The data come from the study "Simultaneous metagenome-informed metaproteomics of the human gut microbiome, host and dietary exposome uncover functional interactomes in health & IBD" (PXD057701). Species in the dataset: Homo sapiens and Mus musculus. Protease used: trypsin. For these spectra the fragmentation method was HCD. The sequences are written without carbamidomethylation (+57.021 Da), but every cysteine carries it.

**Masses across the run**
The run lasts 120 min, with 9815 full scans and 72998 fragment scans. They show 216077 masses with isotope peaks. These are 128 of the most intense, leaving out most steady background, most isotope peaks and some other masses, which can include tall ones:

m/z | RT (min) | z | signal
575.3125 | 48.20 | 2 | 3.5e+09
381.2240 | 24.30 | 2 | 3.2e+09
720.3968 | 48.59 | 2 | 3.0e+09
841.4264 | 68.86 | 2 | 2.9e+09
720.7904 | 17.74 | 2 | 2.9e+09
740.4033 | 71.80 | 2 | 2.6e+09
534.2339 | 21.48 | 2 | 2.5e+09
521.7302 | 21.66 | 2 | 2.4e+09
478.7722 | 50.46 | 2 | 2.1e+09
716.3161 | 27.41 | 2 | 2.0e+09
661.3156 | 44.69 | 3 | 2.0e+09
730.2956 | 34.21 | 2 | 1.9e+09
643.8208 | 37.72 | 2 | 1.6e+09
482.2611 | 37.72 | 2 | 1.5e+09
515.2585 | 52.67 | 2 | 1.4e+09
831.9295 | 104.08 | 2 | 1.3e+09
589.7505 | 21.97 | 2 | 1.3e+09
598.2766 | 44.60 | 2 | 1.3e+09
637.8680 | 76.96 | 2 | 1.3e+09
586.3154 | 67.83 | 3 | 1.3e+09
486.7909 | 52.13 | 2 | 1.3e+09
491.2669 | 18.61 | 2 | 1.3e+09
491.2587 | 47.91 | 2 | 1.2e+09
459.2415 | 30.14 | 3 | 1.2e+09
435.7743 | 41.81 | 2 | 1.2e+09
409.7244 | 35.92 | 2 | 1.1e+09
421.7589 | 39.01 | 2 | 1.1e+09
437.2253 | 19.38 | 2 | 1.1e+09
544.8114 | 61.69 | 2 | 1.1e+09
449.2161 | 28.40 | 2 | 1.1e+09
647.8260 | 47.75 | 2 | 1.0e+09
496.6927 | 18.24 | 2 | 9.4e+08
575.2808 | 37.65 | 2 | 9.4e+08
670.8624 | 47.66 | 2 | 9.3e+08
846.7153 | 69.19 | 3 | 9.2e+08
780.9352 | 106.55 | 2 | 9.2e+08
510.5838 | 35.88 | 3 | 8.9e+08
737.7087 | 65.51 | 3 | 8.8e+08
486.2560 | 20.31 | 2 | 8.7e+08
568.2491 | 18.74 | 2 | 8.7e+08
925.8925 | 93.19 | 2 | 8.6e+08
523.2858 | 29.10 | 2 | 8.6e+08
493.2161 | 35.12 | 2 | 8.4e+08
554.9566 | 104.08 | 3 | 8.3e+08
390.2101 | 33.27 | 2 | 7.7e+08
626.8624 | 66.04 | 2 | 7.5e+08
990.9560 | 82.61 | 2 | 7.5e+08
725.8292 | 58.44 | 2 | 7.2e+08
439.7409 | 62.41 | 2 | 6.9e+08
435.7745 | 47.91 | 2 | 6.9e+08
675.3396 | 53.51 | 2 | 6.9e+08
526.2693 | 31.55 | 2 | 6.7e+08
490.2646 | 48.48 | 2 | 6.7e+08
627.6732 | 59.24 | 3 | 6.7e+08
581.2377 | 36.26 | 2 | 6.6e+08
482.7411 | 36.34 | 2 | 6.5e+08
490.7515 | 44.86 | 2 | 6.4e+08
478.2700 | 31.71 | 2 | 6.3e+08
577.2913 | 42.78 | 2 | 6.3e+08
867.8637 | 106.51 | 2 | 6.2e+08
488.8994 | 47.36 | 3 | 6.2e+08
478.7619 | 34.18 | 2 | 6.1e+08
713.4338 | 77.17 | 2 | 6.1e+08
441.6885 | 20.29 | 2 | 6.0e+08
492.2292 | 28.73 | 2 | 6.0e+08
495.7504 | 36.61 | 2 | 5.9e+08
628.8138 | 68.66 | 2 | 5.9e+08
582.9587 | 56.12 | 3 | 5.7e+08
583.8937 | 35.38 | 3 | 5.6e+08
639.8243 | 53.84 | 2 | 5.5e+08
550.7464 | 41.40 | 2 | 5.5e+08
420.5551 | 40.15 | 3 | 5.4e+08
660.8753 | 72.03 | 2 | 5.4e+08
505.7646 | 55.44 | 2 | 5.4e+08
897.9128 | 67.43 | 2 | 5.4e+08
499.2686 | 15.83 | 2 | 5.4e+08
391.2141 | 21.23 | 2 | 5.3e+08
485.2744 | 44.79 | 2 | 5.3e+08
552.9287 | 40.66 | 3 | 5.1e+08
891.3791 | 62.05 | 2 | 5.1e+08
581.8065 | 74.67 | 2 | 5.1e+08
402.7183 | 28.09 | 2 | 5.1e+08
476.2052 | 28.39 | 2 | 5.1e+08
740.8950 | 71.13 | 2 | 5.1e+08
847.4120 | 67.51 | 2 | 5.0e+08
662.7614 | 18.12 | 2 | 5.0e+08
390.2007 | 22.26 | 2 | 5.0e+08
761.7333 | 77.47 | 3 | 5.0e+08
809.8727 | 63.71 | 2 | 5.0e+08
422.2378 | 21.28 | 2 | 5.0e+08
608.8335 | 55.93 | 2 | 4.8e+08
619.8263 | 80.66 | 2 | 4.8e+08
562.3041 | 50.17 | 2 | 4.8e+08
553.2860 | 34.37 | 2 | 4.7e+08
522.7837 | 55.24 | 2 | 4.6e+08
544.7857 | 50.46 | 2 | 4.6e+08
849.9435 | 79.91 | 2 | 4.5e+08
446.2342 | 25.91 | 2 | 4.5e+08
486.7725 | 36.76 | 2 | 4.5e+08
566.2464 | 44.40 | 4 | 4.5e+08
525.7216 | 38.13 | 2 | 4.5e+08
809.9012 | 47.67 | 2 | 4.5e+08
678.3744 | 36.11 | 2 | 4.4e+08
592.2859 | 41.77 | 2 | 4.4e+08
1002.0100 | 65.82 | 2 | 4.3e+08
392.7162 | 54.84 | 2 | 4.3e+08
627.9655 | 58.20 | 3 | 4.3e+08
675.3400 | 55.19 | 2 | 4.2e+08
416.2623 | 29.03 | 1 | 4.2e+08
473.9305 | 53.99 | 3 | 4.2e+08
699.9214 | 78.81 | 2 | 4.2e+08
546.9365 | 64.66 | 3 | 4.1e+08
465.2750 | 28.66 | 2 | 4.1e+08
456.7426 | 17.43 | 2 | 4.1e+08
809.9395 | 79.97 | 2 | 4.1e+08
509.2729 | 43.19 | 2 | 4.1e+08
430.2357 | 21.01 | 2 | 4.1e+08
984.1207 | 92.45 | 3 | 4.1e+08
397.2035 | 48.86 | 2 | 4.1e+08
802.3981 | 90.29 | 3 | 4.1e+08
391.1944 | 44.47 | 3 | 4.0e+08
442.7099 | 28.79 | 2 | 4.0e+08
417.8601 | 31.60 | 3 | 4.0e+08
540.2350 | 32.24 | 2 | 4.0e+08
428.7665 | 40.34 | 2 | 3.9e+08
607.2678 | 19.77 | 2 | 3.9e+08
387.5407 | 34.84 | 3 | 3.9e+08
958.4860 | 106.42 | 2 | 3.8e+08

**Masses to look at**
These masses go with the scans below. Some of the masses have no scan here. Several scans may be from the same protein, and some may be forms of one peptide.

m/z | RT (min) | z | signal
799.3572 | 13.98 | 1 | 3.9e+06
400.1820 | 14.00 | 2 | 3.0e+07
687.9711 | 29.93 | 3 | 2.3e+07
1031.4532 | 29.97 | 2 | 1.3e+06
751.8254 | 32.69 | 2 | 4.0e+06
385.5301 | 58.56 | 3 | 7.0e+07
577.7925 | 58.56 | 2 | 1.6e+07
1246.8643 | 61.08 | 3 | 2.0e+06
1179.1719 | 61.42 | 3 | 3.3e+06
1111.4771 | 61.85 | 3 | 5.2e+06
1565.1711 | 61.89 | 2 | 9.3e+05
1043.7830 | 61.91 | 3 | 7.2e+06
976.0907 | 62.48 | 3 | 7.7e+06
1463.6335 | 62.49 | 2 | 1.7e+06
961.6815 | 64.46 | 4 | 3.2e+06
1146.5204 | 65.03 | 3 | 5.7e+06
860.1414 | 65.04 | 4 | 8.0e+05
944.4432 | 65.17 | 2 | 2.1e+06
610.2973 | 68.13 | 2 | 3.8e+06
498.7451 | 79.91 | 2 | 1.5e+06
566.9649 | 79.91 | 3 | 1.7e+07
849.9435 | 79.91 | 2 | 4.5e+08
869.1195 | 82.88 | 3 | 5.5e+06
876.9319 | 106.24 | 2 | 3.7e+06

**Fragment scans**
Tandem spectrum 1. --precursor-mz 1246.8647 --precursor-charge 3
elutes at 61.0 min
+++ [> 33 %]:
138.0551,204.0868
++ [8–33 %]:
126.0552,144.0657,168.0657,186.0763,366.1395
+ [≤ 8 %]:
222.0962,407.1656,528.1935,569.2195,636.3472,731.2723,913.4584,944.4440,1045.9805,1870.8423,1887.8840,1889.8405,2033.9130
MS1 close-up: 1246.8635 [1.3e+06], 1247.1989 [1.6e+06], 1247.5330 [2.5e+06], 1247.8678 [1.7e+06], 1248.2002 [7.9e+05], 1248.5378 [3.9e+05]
Best candidate: no reliable match

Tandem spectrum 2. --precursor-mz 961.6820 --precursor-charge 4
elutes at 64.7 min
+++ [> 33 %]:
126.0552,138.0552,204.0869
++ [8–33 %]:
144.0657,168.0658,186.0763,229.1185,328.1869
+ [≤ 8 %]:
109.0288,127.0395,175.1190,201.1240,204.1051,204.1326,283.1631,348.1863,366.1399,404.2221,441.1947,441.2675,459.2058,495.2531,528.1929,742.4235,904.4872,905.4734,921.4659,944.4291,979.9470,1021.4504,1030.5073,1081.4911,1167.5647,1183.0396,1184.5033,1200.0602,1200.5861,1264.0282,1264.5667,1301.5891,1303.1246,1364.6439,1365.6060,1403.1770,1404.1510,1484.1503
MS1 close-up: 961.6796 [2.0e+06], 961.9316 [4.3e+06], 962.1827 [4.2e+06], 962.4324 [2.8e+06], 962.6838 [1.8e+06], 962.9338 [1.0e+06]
Best candidate: DLVIPGWNSSYHCQPQITQR plus an N-glycan near 1445 Da; its composition is open (prob. 90%)
Ion assignments: 175.1190 [y1 +R]; 404.2221 [y3 +TQ]; 742.4235 [y6 +PQI]; 1030.5073 [y8 +CQ]; 1167.5647 [y9 +H]; 979.9470 [y16++]; 229.1185 [b2 +DL]; 328.1869 [b3 +V]; 441.2675 [b4 +I]; 201.1240 [a2]; 138.0552 [HexNAc fragment]; 144.0657 [HexNAc fragment]; 168.0658 [HexNAc-2H2O]; 186.0763 [HexNAc-H2O]; 204.0869 [HexNAc]; 366.1399 [HexHexNAc]; 528.1929 [Hex2HexNAc]; 1200.0602 [Y0++]; 1403.1770 [Y2++]

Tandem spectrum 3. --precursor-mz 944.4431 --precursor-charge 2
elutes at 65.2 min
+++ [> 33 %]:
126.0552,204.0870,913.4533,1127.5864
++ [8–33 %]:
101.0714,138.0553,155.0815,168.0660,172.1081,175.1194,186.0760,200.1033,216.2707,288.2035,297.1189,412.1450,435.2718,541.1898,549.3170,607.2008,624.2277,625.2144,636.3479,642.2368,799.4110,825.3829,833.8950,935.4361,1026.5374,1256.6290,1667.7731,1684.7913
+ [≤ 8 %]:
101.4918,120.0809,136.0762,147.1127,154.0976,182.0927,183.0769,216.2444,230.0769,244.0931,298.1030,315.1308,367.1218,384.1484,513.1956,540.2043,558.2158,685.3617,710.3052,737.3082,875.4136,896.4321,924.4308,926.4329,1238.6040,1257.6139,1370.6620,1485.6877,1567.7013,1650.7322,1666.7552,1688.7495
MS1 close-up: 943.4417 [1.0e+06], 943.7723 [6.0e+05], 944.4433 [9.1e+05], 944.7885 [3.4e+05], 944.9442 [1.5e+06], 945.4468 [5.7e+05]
Best candidate: QADN[HexNAc]ETINYSNFLR (prob. 70%); alternatively QADNET[HexNAc]INYSNFLR (prob. 15%)
Ion assignments, taking the likeliest candidate: 175.1194 [y1 +R]; 288.2035 [y2 +L]; 435.2718 [y3 +F]; 549.3170 [y4 +N]; 636.3479 [y5 +S]; 799.4110 [y6 +Y]; 913.4533 [y7 +N]; 1026.5374 [y8 +I]; 1127.5864 [y9 +T]; 1256.6290 [y10 +E]; 200.1033 [b2 +QA]; 315.1308 [b3 +D]; 896.4321 [y7-NH3]; 182.0927 [b2-H2O]; 183.0769 [b2-NH3]; 297.1189 [b3-H2O]; 298.1030 [b3-NH3]; 101.0714 [a1]; 172.1081 [a2]; 935.4361 [prec-H2O++]; 120.0809 [immonium F]; 136.0762 [immonium Y]

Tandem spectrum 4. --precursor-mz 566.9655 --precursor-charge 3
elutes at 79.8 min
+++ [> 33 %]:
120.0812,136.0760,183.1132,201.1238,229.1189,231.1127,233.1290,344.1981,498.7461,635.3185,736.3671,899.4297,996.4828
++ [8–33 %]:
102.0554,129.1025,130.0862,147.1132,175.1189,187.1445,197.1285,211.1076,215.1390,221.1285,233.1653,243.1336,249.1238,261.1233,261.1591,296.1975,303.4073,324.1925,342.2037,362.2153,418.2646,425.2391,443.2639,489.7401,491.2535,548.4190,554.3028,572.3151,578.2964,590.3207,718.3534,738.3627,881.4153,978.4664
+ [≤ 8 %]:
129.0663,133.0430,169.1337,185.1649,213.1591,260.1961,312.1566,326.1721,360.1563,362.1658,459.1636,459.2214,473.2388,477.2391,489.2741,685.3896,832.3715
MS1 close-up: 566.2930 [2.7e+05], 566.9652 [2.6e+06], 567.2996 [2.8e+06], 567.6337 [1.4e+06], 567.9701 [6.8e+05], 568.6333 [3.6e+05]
Best candidate: EVIFTIPYTGCGTIK (prob. 99%)
Ion assignments: 147.1132 [y1 +K]; 260.1961 [y2 +I]; 418.2646 [y4 +GT]; 578.2964 [y5 +C]; 635.3185 [y6 +G]; 736.3671 [y7 +T]; 899.4297 [y8 +Y]; 996.4828 [y9 +P]; 498.7461 [y9++]; 229.1189 [b2 +EV]; 342.2037 [b3 +I]; 489.2741 [b4 +F]; 590.3207 [b5 +T]; 129.1025 [y1-H2O]; 130.0862 [y1-NH3]; 718.3534 [y7-H2O]; 881.4153 [y8-H2O]; 978.4664 [y9-H2O]; 489.7401 [y9-H2O++]; 211.1076 [b2-H2O]; 324.1925 [b3-H2O]; 685.3896 [b6-H2O]; 102.0554 [a1]; 201.1238 [a2]; 185.1649 [internal VI-CO]; 187.1445 [internal TI-CO]; 197.1285 [internal TI-H2O]; 213.1591 [internal VI]; 215.1390 [internal TI]; 221.1285 [internal FT-CO]; 231.1127 [internal FT-H2O]; 233.1290 [internal PY-CO]; 233.1653 [internal IF-CO]; 249.1238 [internal FT]; 261.1233 [internal PY]; 261.1591 [internal IF]; 120.0812 [immonium F]; 133.0430 [immonium C(cam)]; 136.0760 [immonium Y]

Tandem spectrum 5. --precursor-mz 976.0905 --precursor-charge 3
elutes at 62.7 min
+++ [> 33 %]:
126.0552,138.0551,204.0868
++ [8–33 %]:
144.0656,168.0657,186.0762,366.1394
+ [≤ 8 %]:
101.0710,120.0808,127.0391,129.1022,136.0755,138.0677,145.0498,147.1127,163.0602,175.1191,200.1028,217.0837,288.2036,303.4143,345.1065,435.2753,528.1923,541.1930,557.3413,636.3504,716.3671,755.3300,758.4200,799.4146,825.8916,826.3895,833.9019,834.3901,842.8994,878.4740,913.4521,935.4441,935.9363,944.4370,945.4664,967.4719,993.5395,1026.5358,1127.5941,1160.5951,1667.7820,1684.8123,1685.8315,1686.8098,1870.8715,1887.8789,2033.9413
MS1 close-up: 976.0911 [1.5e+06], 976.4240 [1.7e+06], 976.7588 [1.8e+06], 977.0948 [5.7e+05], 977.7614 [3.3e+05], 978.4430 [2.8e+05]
Best candidate: QADNETINYSNFLR plus an N-glycan of composition HexNAc3Hex3Fuc1 (+1241.454 Da), site not determined (prob. 90%)
Ion assignments: 175.1191 [y1 +R]; 288.2036 [y2 +L]; 435.2753 [y3 +F]; 636.3504 [y5 +SN]; 799.4146 [y6 +Y]; 913.4521 [y7 +N]; 1026.5358 [y8 +I]; 1127.5941 [y9 +T]; 200.1028 [b2 +QA]; 541.1930 [b5-NH3]; 755.3300 [b7-NH3]; 101.0710 [a1]; 138.0551 [HexNAc fragment]; 144.0656 [HexNAc fragment]; 168.0657 [HexNAc-2H2O]; 186.0762 [HexNAc-H2O]; 204.0868 [HexNAc]; 366.1394 [HexHexNAc]; 528.1923 [Hex2HexNAc]; 842.8994 [Y0++]; 944.4370 [Y1++]; 1684.8123 [Y0]; 1887.8789 [Y1]; 2033.9413 [Y1+Fuc]; 120.0808 [immonium F]; 136.0755 [immonium Y]

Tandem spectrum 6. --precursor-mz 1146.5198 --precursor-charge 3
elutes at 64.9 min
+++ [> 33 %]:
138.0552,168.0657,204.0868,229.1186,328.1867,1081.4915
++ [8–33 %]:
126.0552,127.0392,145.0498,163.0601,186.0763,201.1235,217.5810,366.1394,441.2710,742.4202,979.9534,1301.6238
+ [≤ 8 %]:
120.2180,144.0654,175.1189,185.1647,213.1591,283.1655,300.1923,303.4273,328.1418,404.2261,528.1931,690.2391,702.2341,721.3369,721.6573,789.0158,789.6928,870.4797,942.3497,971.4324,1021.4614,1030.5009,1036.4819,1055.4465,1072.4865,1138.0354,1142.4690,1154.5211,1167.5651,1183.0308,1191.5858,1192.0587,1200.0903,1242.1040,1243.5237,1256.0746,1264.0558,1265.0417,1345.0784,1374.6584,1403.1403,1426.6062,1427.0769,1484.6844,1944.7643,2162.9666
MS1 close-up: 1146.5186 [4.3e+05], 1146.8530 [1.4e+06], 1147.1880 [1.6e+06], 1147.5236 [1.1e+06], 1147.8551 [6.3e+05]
Best candidate: DLVIPGWN[Glycan:HexNAc2Hex3Fuc1]SSYHCQPQITQR (prob. 90%)
Ion assignments: 175.1189 [y1 +R]; 404.2261 [y3 +TQ]; 742.4202 [y6 +PQI]; 870.4797 [y7 +Q]; 1030.5009 [y8 +C]; 1167.5651 [y9 +H]; 979.9534 [y16++]; 229.1186 [b2 +DL]; 328.1867 [b3 +V]; 441.2710 [b4 +I]; 971.4324 [y16-NH3++]; 201.1235 [a2]; 300.1923 [a3]; 138.0552 [HexNAc fragment]; 144.0654 [HexNAc fragment]; 168.0657 [HexNAc-2H2O]; 186.0763 [HexNAc-H2O]; 204.0868 [HexNAc]; 366.1394 [HexHexNAc]; 528.1931 [Hex2HexNAc]; 1200.0903 [Y0++]; 1301.6238 [Y1++]; 1374.6584 [Y1+Fuc++]; 185.1647 [internal LV-CO]; 213.1591 [internal LV]

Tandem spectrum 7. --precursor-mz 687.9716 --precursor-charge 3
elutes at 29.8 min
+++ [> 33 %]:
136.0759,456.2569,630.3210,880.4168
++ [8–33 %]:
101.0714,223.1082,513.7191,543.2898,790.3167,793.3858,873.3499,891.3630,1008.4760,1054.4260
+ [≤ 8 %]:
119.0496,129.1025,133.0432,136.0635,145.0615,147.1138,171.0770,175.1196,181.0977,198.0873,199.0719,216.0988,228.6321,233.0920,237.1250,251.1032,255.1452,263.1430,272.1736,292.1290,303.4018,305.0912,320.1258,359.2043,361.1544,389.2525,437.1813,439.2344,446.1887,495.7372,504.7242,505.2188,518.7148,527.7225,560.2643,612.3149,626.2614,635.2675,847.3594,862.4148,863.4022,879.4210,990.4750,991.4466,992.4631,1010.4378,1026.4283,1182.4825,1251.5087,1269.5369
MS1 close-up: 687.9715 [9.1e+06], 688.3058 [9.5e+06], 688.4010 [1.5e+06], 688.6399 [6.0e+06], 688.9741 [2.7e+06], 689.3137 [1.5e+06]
Best candidate: SGCVRDDTYQSYSSPSPR (prob. 99%)
Ion assignments: 175.1196 [y1 +R]; 272.1736 [y2 +P]; 359.2043 [y3 +S]; 456.2569 [y4 +P]; 228.6321 [y4++]; 543.2898 [y5 +S]; 630.3210 [y6 +S]; 793.3858 [y7 +Y]; 880.4168 [y8 +S]; 1008.4760 [y9 +Q]; 879.4210 [y15++]; 145.0615 [b2 +SG]; 305.0912 [b3 +C]; 560.2643 [b5 +VR]; 790.3167 [b7 +DD]; 891.3630 [b8 +T]; 446.1887 [b8++]; 1054.4260 [b9 +Y]; 527.7225 [b9++]; 1182.4825 [b10 +Q]; 635.2675 [b11++ +S]; 255.1452 [y2-NH3]; 439.2344 [y4-NH3]; 263.1430 [y5-H2O++]; 612.3149 [y6-H2O]; 862.4148 [y8-H2O]; 863.4022 [y8-NH3]; 990.4750 [y9-H2O]; 991.4466 [y9-NH3]; 495.7372 [y9-H2O++]; 873.3499 [b8-H2O]; 437.1813 [b8-H2O++]; 518.7148 [b9-H2O++]; 1251.5087 [b11-H2O]; 626.2614 [b11-H2O++]; 1026.4283 [a9]; 198.0873 [internal QS-H2O]; 216.0988 [internal QS]; 223.1082 [internal SY-CO]; 233.0920 [internal SY-H2O]; 251.1032 [internal SY]; 292.1290 [internal YQ]; 101.0714 [immonium Q]; 133.0432 [immonium C(cam)]; 136.0759 [immonium Y]

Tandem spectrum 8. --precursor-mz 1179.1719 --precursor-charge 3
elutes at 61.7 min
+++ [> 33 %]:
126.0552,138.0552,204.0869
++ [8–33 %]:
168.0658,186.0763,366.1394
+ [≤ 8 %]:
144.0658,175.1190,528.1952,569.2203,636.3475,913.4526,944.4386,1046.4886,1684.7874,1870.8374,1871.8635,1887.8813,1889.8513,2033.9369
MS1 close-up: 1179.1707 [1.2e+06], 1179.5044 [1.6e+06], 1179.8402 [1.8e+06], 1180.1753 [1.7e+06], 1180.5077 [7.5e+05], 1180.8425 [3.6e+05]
Best candidate: QADNETINYSNFLR with an N-glycan of composition HexNAc6Hex3Fuc1 (+1850.693 Da) (unlocalised) (prob. 90%)
Ion assignments: 175.1190 [y1 +R]; 636.3475 [y5]; 913.4526 [y7 +NY]; 138.0552 [HexNAc fragment]; 144.0658 [HexNAc fragment]; 168.0658 [HexNAc-2H2O]; 186.0763 [HexNAc-H2O]; 204.0869 [HexNAc]; 366.1394 [HexHexNAc]; 528.1952 [Hex2HexNAc]; 944.4386 [Y1++]; 1684.7874 [Y0]; 1887.8813 [Y1]; 2033.9369 [Y1+Fuc]

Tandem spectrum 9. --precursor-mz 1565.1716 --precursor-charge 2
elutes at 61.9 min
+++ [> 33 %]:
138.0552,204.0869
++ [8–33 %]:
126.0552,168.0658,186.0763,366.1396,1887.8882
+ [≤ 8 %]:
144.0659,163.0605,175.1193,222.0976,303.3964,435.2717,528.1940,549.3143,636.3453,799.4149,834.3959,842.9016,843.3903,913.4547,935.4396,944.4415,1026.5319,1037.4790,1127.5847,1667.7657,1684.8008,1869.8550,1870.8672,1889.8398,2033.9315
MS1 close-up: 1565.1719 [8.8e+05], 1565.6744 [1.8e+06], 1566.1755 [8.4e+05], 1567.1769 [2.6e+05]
Best candidate: QADNETINYSNFLR, carrying an N-glycan of composition HexNAc4Hex3Fuc1 (+1444.534 Da) at an undetermined site (prob. 90%)
Ion assignments: 175.1193 [y1 +R]; 435.2717 [y3 +FL]; 549.3143 [y4 +N]; 636.3453 [y5 +S]; 799.4149 [y6 +Y]; 913.4547 [y7 +N]; 1026.5319 [y8 +I]; 1127.5847 [y9 +T]; 138.0552 [HexNAc fragment]; 144.0659 [HexNAc fragment]; 168.0658 [HexNAc-2H2O]; 186.0763 [HexNAc-H2O]; 204.0869 [HexNAc]; 366.1396 [HexHexNAc]; 528.1940 [Hex2HexNAc]; 842.9016 [Y0++]; 944.4415 [Y1++]; 1684.8008 [Y0]; 1887.8882 [Y1]; 2033.9315 [Y1+Fuc]

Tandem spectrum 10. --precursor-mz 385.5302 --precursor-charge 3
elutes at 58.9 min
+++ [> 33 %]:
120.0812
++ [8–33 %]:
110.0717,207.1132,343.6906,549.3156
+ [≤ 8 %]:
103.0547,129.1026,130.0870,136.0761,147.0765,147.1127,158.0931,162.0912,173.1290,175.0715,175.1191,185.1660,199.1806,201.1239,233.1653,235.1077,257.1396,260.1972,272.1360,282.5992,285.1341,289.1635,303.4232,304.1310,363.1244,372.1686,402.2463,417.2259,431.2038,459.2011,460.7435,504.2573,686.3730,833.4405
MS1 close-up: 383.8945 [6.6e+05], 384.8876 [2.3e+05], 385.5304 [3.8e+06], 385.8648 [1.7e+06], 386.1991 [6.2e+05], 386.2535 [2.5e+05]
Best candidate: FSSFHFLNR (prob. 99%)
Ion assignments: 175.1191 [y1 +R]; 289.1635 [y2 +N]; 402.2463 [y3 +L]; 549.3156 [y4 +F]; 686.3730 [y5 +H]; 343.6906 [y5++]; 833.4405 [y6 +F]; 417.2259 [y6++]; 460.7435 [y7++ +S]; 504.2573 [y8++ +S]; 235.1077 [b2 +FS]; 158.0931 [y1-NH3]; 272.1360 [y2-NH3]; 304.1310 [b3-H2O]; 207.1132 [a2]; 147.0765 [internal SS-CO]; 175.0715 [internal SS]; 257.1396 [internal FH-CO]; 285.1341 [internal FH]; 372.1686 [internal SFH]; 459.2011 [internal SSFH]; 110.0717 [immonium H]; 120.0812 [immonium F]

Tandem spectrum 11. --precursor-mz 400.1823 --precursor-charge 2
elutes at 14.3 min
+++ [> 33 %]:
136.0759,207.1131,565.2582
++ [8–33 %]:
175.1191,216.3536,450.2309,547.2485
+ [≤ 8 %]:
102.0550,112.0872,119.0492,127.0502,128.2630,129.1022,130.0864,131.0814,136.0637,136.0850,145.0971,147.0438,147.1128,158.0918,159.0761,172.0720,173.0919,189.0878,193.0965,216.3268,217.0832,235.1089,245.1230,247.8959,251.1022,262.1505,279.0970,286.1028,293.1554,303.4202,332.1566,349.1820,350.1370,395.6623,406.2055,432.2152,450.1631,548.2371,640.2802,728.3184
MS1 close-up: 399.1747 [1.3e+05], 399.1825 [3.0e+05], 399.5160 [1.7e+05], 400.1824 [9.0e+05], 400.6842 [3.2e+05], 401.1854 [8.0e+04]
Best candidate: AYDTSSR (prob. 99%)
Ion assignments: 175.1191 [y1 +R]; 262.1505 [y2 +S]; 349.1820 [y3 +S]; 450.2309 [y4 +T]; 565.2582 [y5 +D]; 728.3184 [y6 +Y]; 235.1089 [b2 +AY]; 350.1370 [b3 +D]; 158.0918 [y1-NH3]; 245.1230 [y2-NH3]; 332.1566 [y3-NH3]; 432.2152 [y4-H2O]; 547.2485 [y5-H2O]; 548.2371 [y5-NH3]; 207.1131 [a2]; 189.0878 [internal TS]; 217.0832 [internal DT]; 251.1022 [internal YD-CO]; 279.0970 [internal YD]; 112.0872 [immonium R-NH3]; 136.0759 [immonium Y]

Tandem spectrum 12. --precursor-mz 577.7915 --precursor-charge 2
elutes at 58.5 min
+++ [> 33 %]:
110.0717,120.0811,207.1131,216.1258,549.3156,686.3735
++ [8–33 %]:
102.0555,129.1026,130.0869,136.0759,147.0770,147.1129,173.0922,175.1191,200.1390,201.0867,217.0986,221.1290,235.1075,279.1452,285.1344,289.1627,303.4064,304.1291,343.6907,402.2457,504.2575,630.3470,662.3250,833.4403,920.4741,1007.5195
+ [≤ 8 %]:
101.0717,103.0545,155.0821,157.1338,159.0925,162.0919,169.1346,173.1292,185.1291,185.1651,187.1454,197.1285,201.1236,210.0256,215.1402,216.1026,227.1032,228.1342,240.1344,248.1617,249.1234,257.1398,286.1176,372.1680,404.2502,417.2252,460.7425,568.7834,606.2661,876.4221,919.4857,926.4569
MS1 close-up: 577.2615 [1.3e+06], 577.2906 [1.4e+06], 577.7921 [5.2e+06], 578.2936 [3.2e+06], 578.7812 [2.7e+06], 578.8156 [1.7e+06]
The same neutral mass as scan 10, at another charge and at about the same time. The peaks in common include that scan's y3, y4, y5, y5++, y6, y6++, y7++ and y8++.
Best candidate: FSSFHFLNR (prob. 99%)
Ion assignments: 175.1191 [y1 +R]; 289.1627 [y2 +N]; 402.2457 [y3 +L]; 549.3156 [y4 +F]; 686.3735 [y5 +H]; 343.6907 [y5++]; 833.4403 [y6 +F]; 417.2252 [y6++]; 920.4741 [y7 +S]; 460.7425 [y7++]; 504.2575 [y8++ +S]; 235.1075 [b2 +FS]; 606.2661 [b5 +SFH]; 217.0986 [b2-H2O]; 304.1291 [b3-H2O]; 207.1131 [a2]; 568.7834 [prec-H2O++]; 200.1390 [internal LN-CO]; 228.1342 [internal LN]; 257.1398 [internal FH-CO]; 285.1344 [internal FH]; 372.1680 [internal SFH]; 110.0717 [immonium H]; 120.0811 [immonium F]

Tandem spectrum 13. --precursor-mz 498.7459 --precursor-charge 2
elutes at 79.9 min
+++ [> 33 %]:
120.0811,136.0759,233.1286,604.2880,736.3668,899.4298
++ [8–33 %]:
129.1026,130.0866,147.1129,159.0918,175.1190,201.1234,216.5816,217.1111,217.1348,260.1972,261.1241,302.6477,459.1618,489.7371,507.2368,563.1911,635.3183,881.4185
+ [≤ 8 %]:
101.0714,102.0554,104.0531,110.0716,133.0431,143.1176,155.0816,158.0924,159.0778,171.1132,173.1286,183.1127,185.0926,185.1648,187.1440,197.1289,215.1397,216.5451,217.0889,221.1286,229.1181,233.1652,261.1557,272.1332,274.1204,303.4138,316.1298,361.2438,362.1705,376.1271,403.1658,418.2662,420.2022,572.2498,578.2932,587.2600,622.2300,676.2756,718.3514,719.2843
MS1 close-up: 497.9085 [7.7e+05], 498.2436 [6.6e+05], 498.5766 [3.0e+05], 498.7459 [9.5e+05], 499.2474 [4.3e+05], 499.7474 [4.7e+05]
Against scan 4, the neutral mass is about 702.40 Da lighter. The two peak together, so the shorter may have broken off the longer in the ion source. Shared peaks include that scan's y1, y2, y4, y5, y6, y7 and y8.
Best candidate: PYTGCGTIK (prob. 99%)
Ion assignments: 147.1129 [y1 +K]; 260.1972 [y2 +I]; 361.2438 [y3 +T]; 418.2662 [y4 +G]; 578.2932 [y5 +C]; 635.3183 [y6 +G]; 736.3668 [y7 +T]; 899.4298 [y8 +Y]; 261.1241 [b2 +PY]; 362.1705 [b3 +T]; 129.1026 [y1-H2O]; 130.0866 [y1-NH3]; 201.1234 [y4-NH3++]; 718.3514 [y7-H2O]; 881.4185 [y8-H2O]; 719.2843 [b7-H2O]; 233.1286 [a2]; 489.7371 [prec-H2O++]; 159.0778 [internal TG]; 187.1440 [internal TI-CO]; 197.1289 [internal TI-H2O]; 215.1397 [internal TI]; 376.1271 [internal TGCG]; 133.0431 [immonium C(cam)]; 136.0759 [immonium Y]

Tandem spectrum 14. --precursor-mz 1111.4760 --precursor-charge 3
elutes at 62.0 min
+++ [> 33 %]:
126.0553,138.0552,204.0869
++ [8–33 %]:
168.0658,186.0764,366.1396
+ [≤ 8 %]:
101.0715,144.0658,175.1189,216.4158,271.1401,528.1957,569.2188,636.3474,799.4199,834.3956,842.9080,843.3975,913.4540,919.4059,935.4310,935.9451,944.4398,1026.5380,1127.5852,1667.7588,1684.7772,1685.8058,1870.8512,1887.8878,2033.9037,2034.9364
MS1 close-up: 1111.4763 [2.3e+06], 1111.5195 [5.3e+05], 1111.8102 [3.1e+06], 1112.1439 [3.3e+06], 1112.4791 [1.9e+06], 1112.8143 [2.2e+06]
Best candidate: QADNETINYSNFLR plus an N-glycan of composition HexNAc5Hex3Fuc1 (+1647.613 Da), site not determined (prob. 90%)
Ion assignments: 175.1189 [y1 +R]; 636.3474 [y5]; 913.4540 [y7 +NY]; 1026.5380 [y8 +I]; 1127.5852 [y9 +T]; 101.0715 [a1]; 138.0552 [HexNAc fragment]; 144.0658 [HexNAc fragment]; 168.0658 [HexNAc-2H2O]; 186.0764 [HexNAc-H2O]; 204.0869 [HexNAc]; 366.1396 [HexHexNAc]; 528.1957 [Hex2HexNAc]; 842.9080 [Y0++]; 944.4398 [Y1++]; 1887.8878 [Y1]

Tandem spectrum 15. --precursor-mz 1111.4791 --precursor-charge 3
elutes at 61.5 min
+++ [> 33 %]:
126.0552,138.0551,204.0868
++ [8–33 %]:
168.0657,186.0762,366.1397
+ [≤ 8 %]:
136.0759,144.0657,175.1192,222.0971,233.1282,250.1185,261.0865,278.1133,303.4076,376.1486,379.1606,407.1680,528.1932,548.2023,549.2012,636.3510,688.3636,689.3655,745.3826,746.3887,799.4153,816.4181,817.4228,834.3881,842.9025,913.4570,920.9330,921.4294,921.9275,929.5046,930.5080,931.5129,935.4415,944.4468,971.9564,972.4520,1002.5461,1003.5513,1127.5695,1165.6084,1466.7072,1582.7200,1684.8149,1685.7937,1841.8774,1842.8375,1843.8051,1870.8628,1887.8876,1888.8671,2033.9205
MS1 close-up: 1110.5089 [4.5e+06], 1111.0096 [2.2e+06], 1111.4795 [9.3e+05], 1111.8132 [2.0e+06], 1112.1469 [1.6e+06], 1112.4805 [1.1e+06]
Best candidate: QADNETINYSNFLR + an N-glycan of composition HexNAc5Hex3Fuc1 (+1647.613 Da) (site open) (prob. 90%)
Ion assignments: 175.1192 [y1 +R]; 636.3510 [y5]; 799.4153 [y6 +Y]; 913.4570 [y7 +N]; 138.0551 [HexNAc fragment]; 144.0657 [HexNAc fragment]; 168.0657 [HexNAc-2H2O]; 186.0762 [HexNAc-H2O]; 204.0868 [HexNAc]; 366.1397 [HexHexNAc]; 528.1932 [Hex2HexNAc]; 842.9025 [Y0++]; 944.4468 [Y1++]; 1684.8149 [Y0]; 1887.8876 [Y1]; 2033.9205 [Y1+Fuc]; 250.1185 [internal NY-CO]; 278.1133 [internal NY]; 136.0759 [immonium Y]

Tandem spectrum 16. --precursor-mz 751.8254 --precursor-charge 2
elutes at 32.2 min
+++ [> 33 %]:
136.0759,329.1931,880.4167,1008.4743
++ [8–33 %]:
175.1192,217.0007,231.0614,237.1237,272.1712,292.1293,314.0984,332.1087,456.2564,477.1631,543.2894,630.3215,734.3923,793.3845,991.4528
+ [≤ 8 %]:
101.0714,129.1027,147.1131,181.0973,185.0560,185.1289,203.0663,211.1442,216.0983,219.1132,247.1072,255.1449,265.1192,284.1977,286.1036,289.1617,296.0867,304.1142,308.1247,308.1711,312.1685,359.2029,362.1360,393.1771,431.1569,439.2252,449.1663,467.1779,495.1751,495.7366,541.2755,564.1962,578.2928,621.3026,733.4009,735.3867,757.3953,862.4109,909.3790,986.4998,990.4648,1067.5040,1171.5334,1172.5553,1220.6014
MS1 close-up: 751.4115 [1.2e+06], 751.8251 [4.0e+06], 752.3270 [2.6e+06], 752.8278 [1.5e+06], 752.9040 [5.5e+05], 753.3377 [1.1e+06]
Against scan 7, this peptide measures about 559.26 Da lighter. The peaks in common include scan 7's y2, y3, y4, y5, y6, y7, y8 and y9. Shifted by that mass: scan 7's b7 to 231.0614 (b2 here), b8 to 332.1087 (b3 here), b9 to 495.1751 (b4 here).
Best candidate: DDTYQSYSSPSPR (prob. 99%)
Ion assignments: 175.1192 [y1 +R]; 272.1712 [y2 +P]; 359.2029 [y3 +S]; 456.2564 [y4 +P]; 543.2894 [y5 +S]; 630.3215 [y6 +S]; 793.3845 [y7 +Y]; 880.4167 [y8 +S]; 1008.4743 [y9 +Q]; 1171.5334 [y10 +Y]; 231.0614 [b2 +DD]; 332.1087 [b3 +T]; 495.1751 [b4 +Y]; 255.1449 [y2-NH3]; 862.4109 [y8-H2O]; 990.4648 [y9-H2O]; 991.4528 [y9-NH3]; 495.7366 [y9-H2O++]; 314.0984 [b3-H2O]; 477.1631 [b4-H2O]; 203.0663 [a2]; 304.1142 [a3]; 467.1779 [a4]; 216.0983 [internal QS]; 237.1237 [internal TY-CO]; 247.1072 [internal TY-H2O]; 265.1192 [internal TY]; 292.1293 [internal YQ]; 393.1771 [internal TYQ]; 101.0714 [immonium Q]; 136.0759 [immonium Y]

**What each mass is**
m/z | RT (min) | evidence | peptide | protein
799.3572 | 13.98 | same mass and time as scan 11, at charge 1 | AYDTSSR | Dmbt1
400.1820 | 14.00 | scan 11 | AYDTSSR | Dmbt1
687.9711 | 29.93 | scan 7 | SGCVRDDTYQSYSSPSPR | Dmbt1
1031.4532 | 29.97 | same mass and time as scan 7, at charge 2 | SGCVRDDTYQSYSSPSPR | Dmbt1
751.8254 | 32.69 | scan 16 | DDTYQSYSSPSPR | Dmbt1
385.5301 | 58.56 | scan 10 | FSSFHFLNR | Dmbt1
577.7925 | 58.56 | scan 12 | FSSFHFLNR | Dmbt1
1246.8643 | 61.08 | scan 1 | unassigned | -
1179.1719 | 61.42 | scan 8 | QADNETINYSNFLR + an N-glycan of composition HexNAc6Hex3Fuc1 (+1850.693 Da) (site open) | Dmbt1
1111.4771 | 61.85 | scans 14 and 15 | QADNETINYSNFLR plus an N-glycan of composition HexNAc5Hex3Fuc1 (+1647.613 Da), site not determined | Dmbt1
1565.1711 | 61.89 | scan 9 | QADNETINYSNFLR plus an N-glycan of composition HexNAc4Hex3Fuc1 (+1444.534 Da), site not determined | Dmbt1
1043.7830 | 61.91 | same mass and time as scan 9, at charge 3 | QADNETINYSNFLR + an N-glycan of composition HexNAc4Hex3Fuc1 (+1444.534 Da) (site open) | Dmbt1
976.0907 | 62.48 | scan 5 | QADNETINYSNFLR with an N-glycan of composition HexNAc3Hex3Fuc1 (+1241.454 Da); the site is not settled | Dmbt1
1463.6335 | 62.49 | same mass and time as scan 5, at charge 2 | QADNETINYSNFLR and an N-glycan of composition HexNAc3Hex3Fuc1 (+1241.454 Da), position not fixed by the fragments | Dmbt1
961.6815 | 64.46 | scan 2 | DLVIPGWNSSYHCQPQITQR with an N-glycan of about 1445 Da, composition not settled | Dmbt1
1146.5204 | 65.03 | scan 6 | DLVIPGWN[Glycan:HexNAc2Hex3Fuc1]SSYHCQPQITQR | Dmbt1
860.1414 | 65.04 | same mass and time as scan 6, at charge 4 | DLVIPGWN[Glycan:HexNAc2Hex3Fuc1]SSYHCQPQITQR | Dmbt1
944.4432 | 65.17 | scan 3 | QADN[HexNAc]ETINYSNFLR (site uncertain) | Dmbt1
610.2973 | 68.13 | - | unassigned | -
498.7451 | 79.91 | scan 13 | PYTGCGTIK | Dmbt1
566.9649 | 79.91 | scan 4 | EVIFTIPYTGCGTIK | Dmbt1
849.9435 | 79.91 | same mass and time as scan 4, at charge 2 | EVIFTIPYTGCGTIK | Dmbt1
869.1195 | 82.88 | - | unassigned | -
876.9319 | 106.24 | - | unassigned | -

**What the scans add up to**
- Scans 2, 3, 4, 5, 6, 7, 8, 9, 10, 11, 12, 13, 14, 15 and 16: 8 peptides of Scavenger receptor cysteine-rich domain-containing protein DMBT1 (Dmbt1, Q60997, Mus musculus). These scans cover residues 1775-1823, 1939-1956, 1962-1970 and 1985-1991 of its 2085 residues.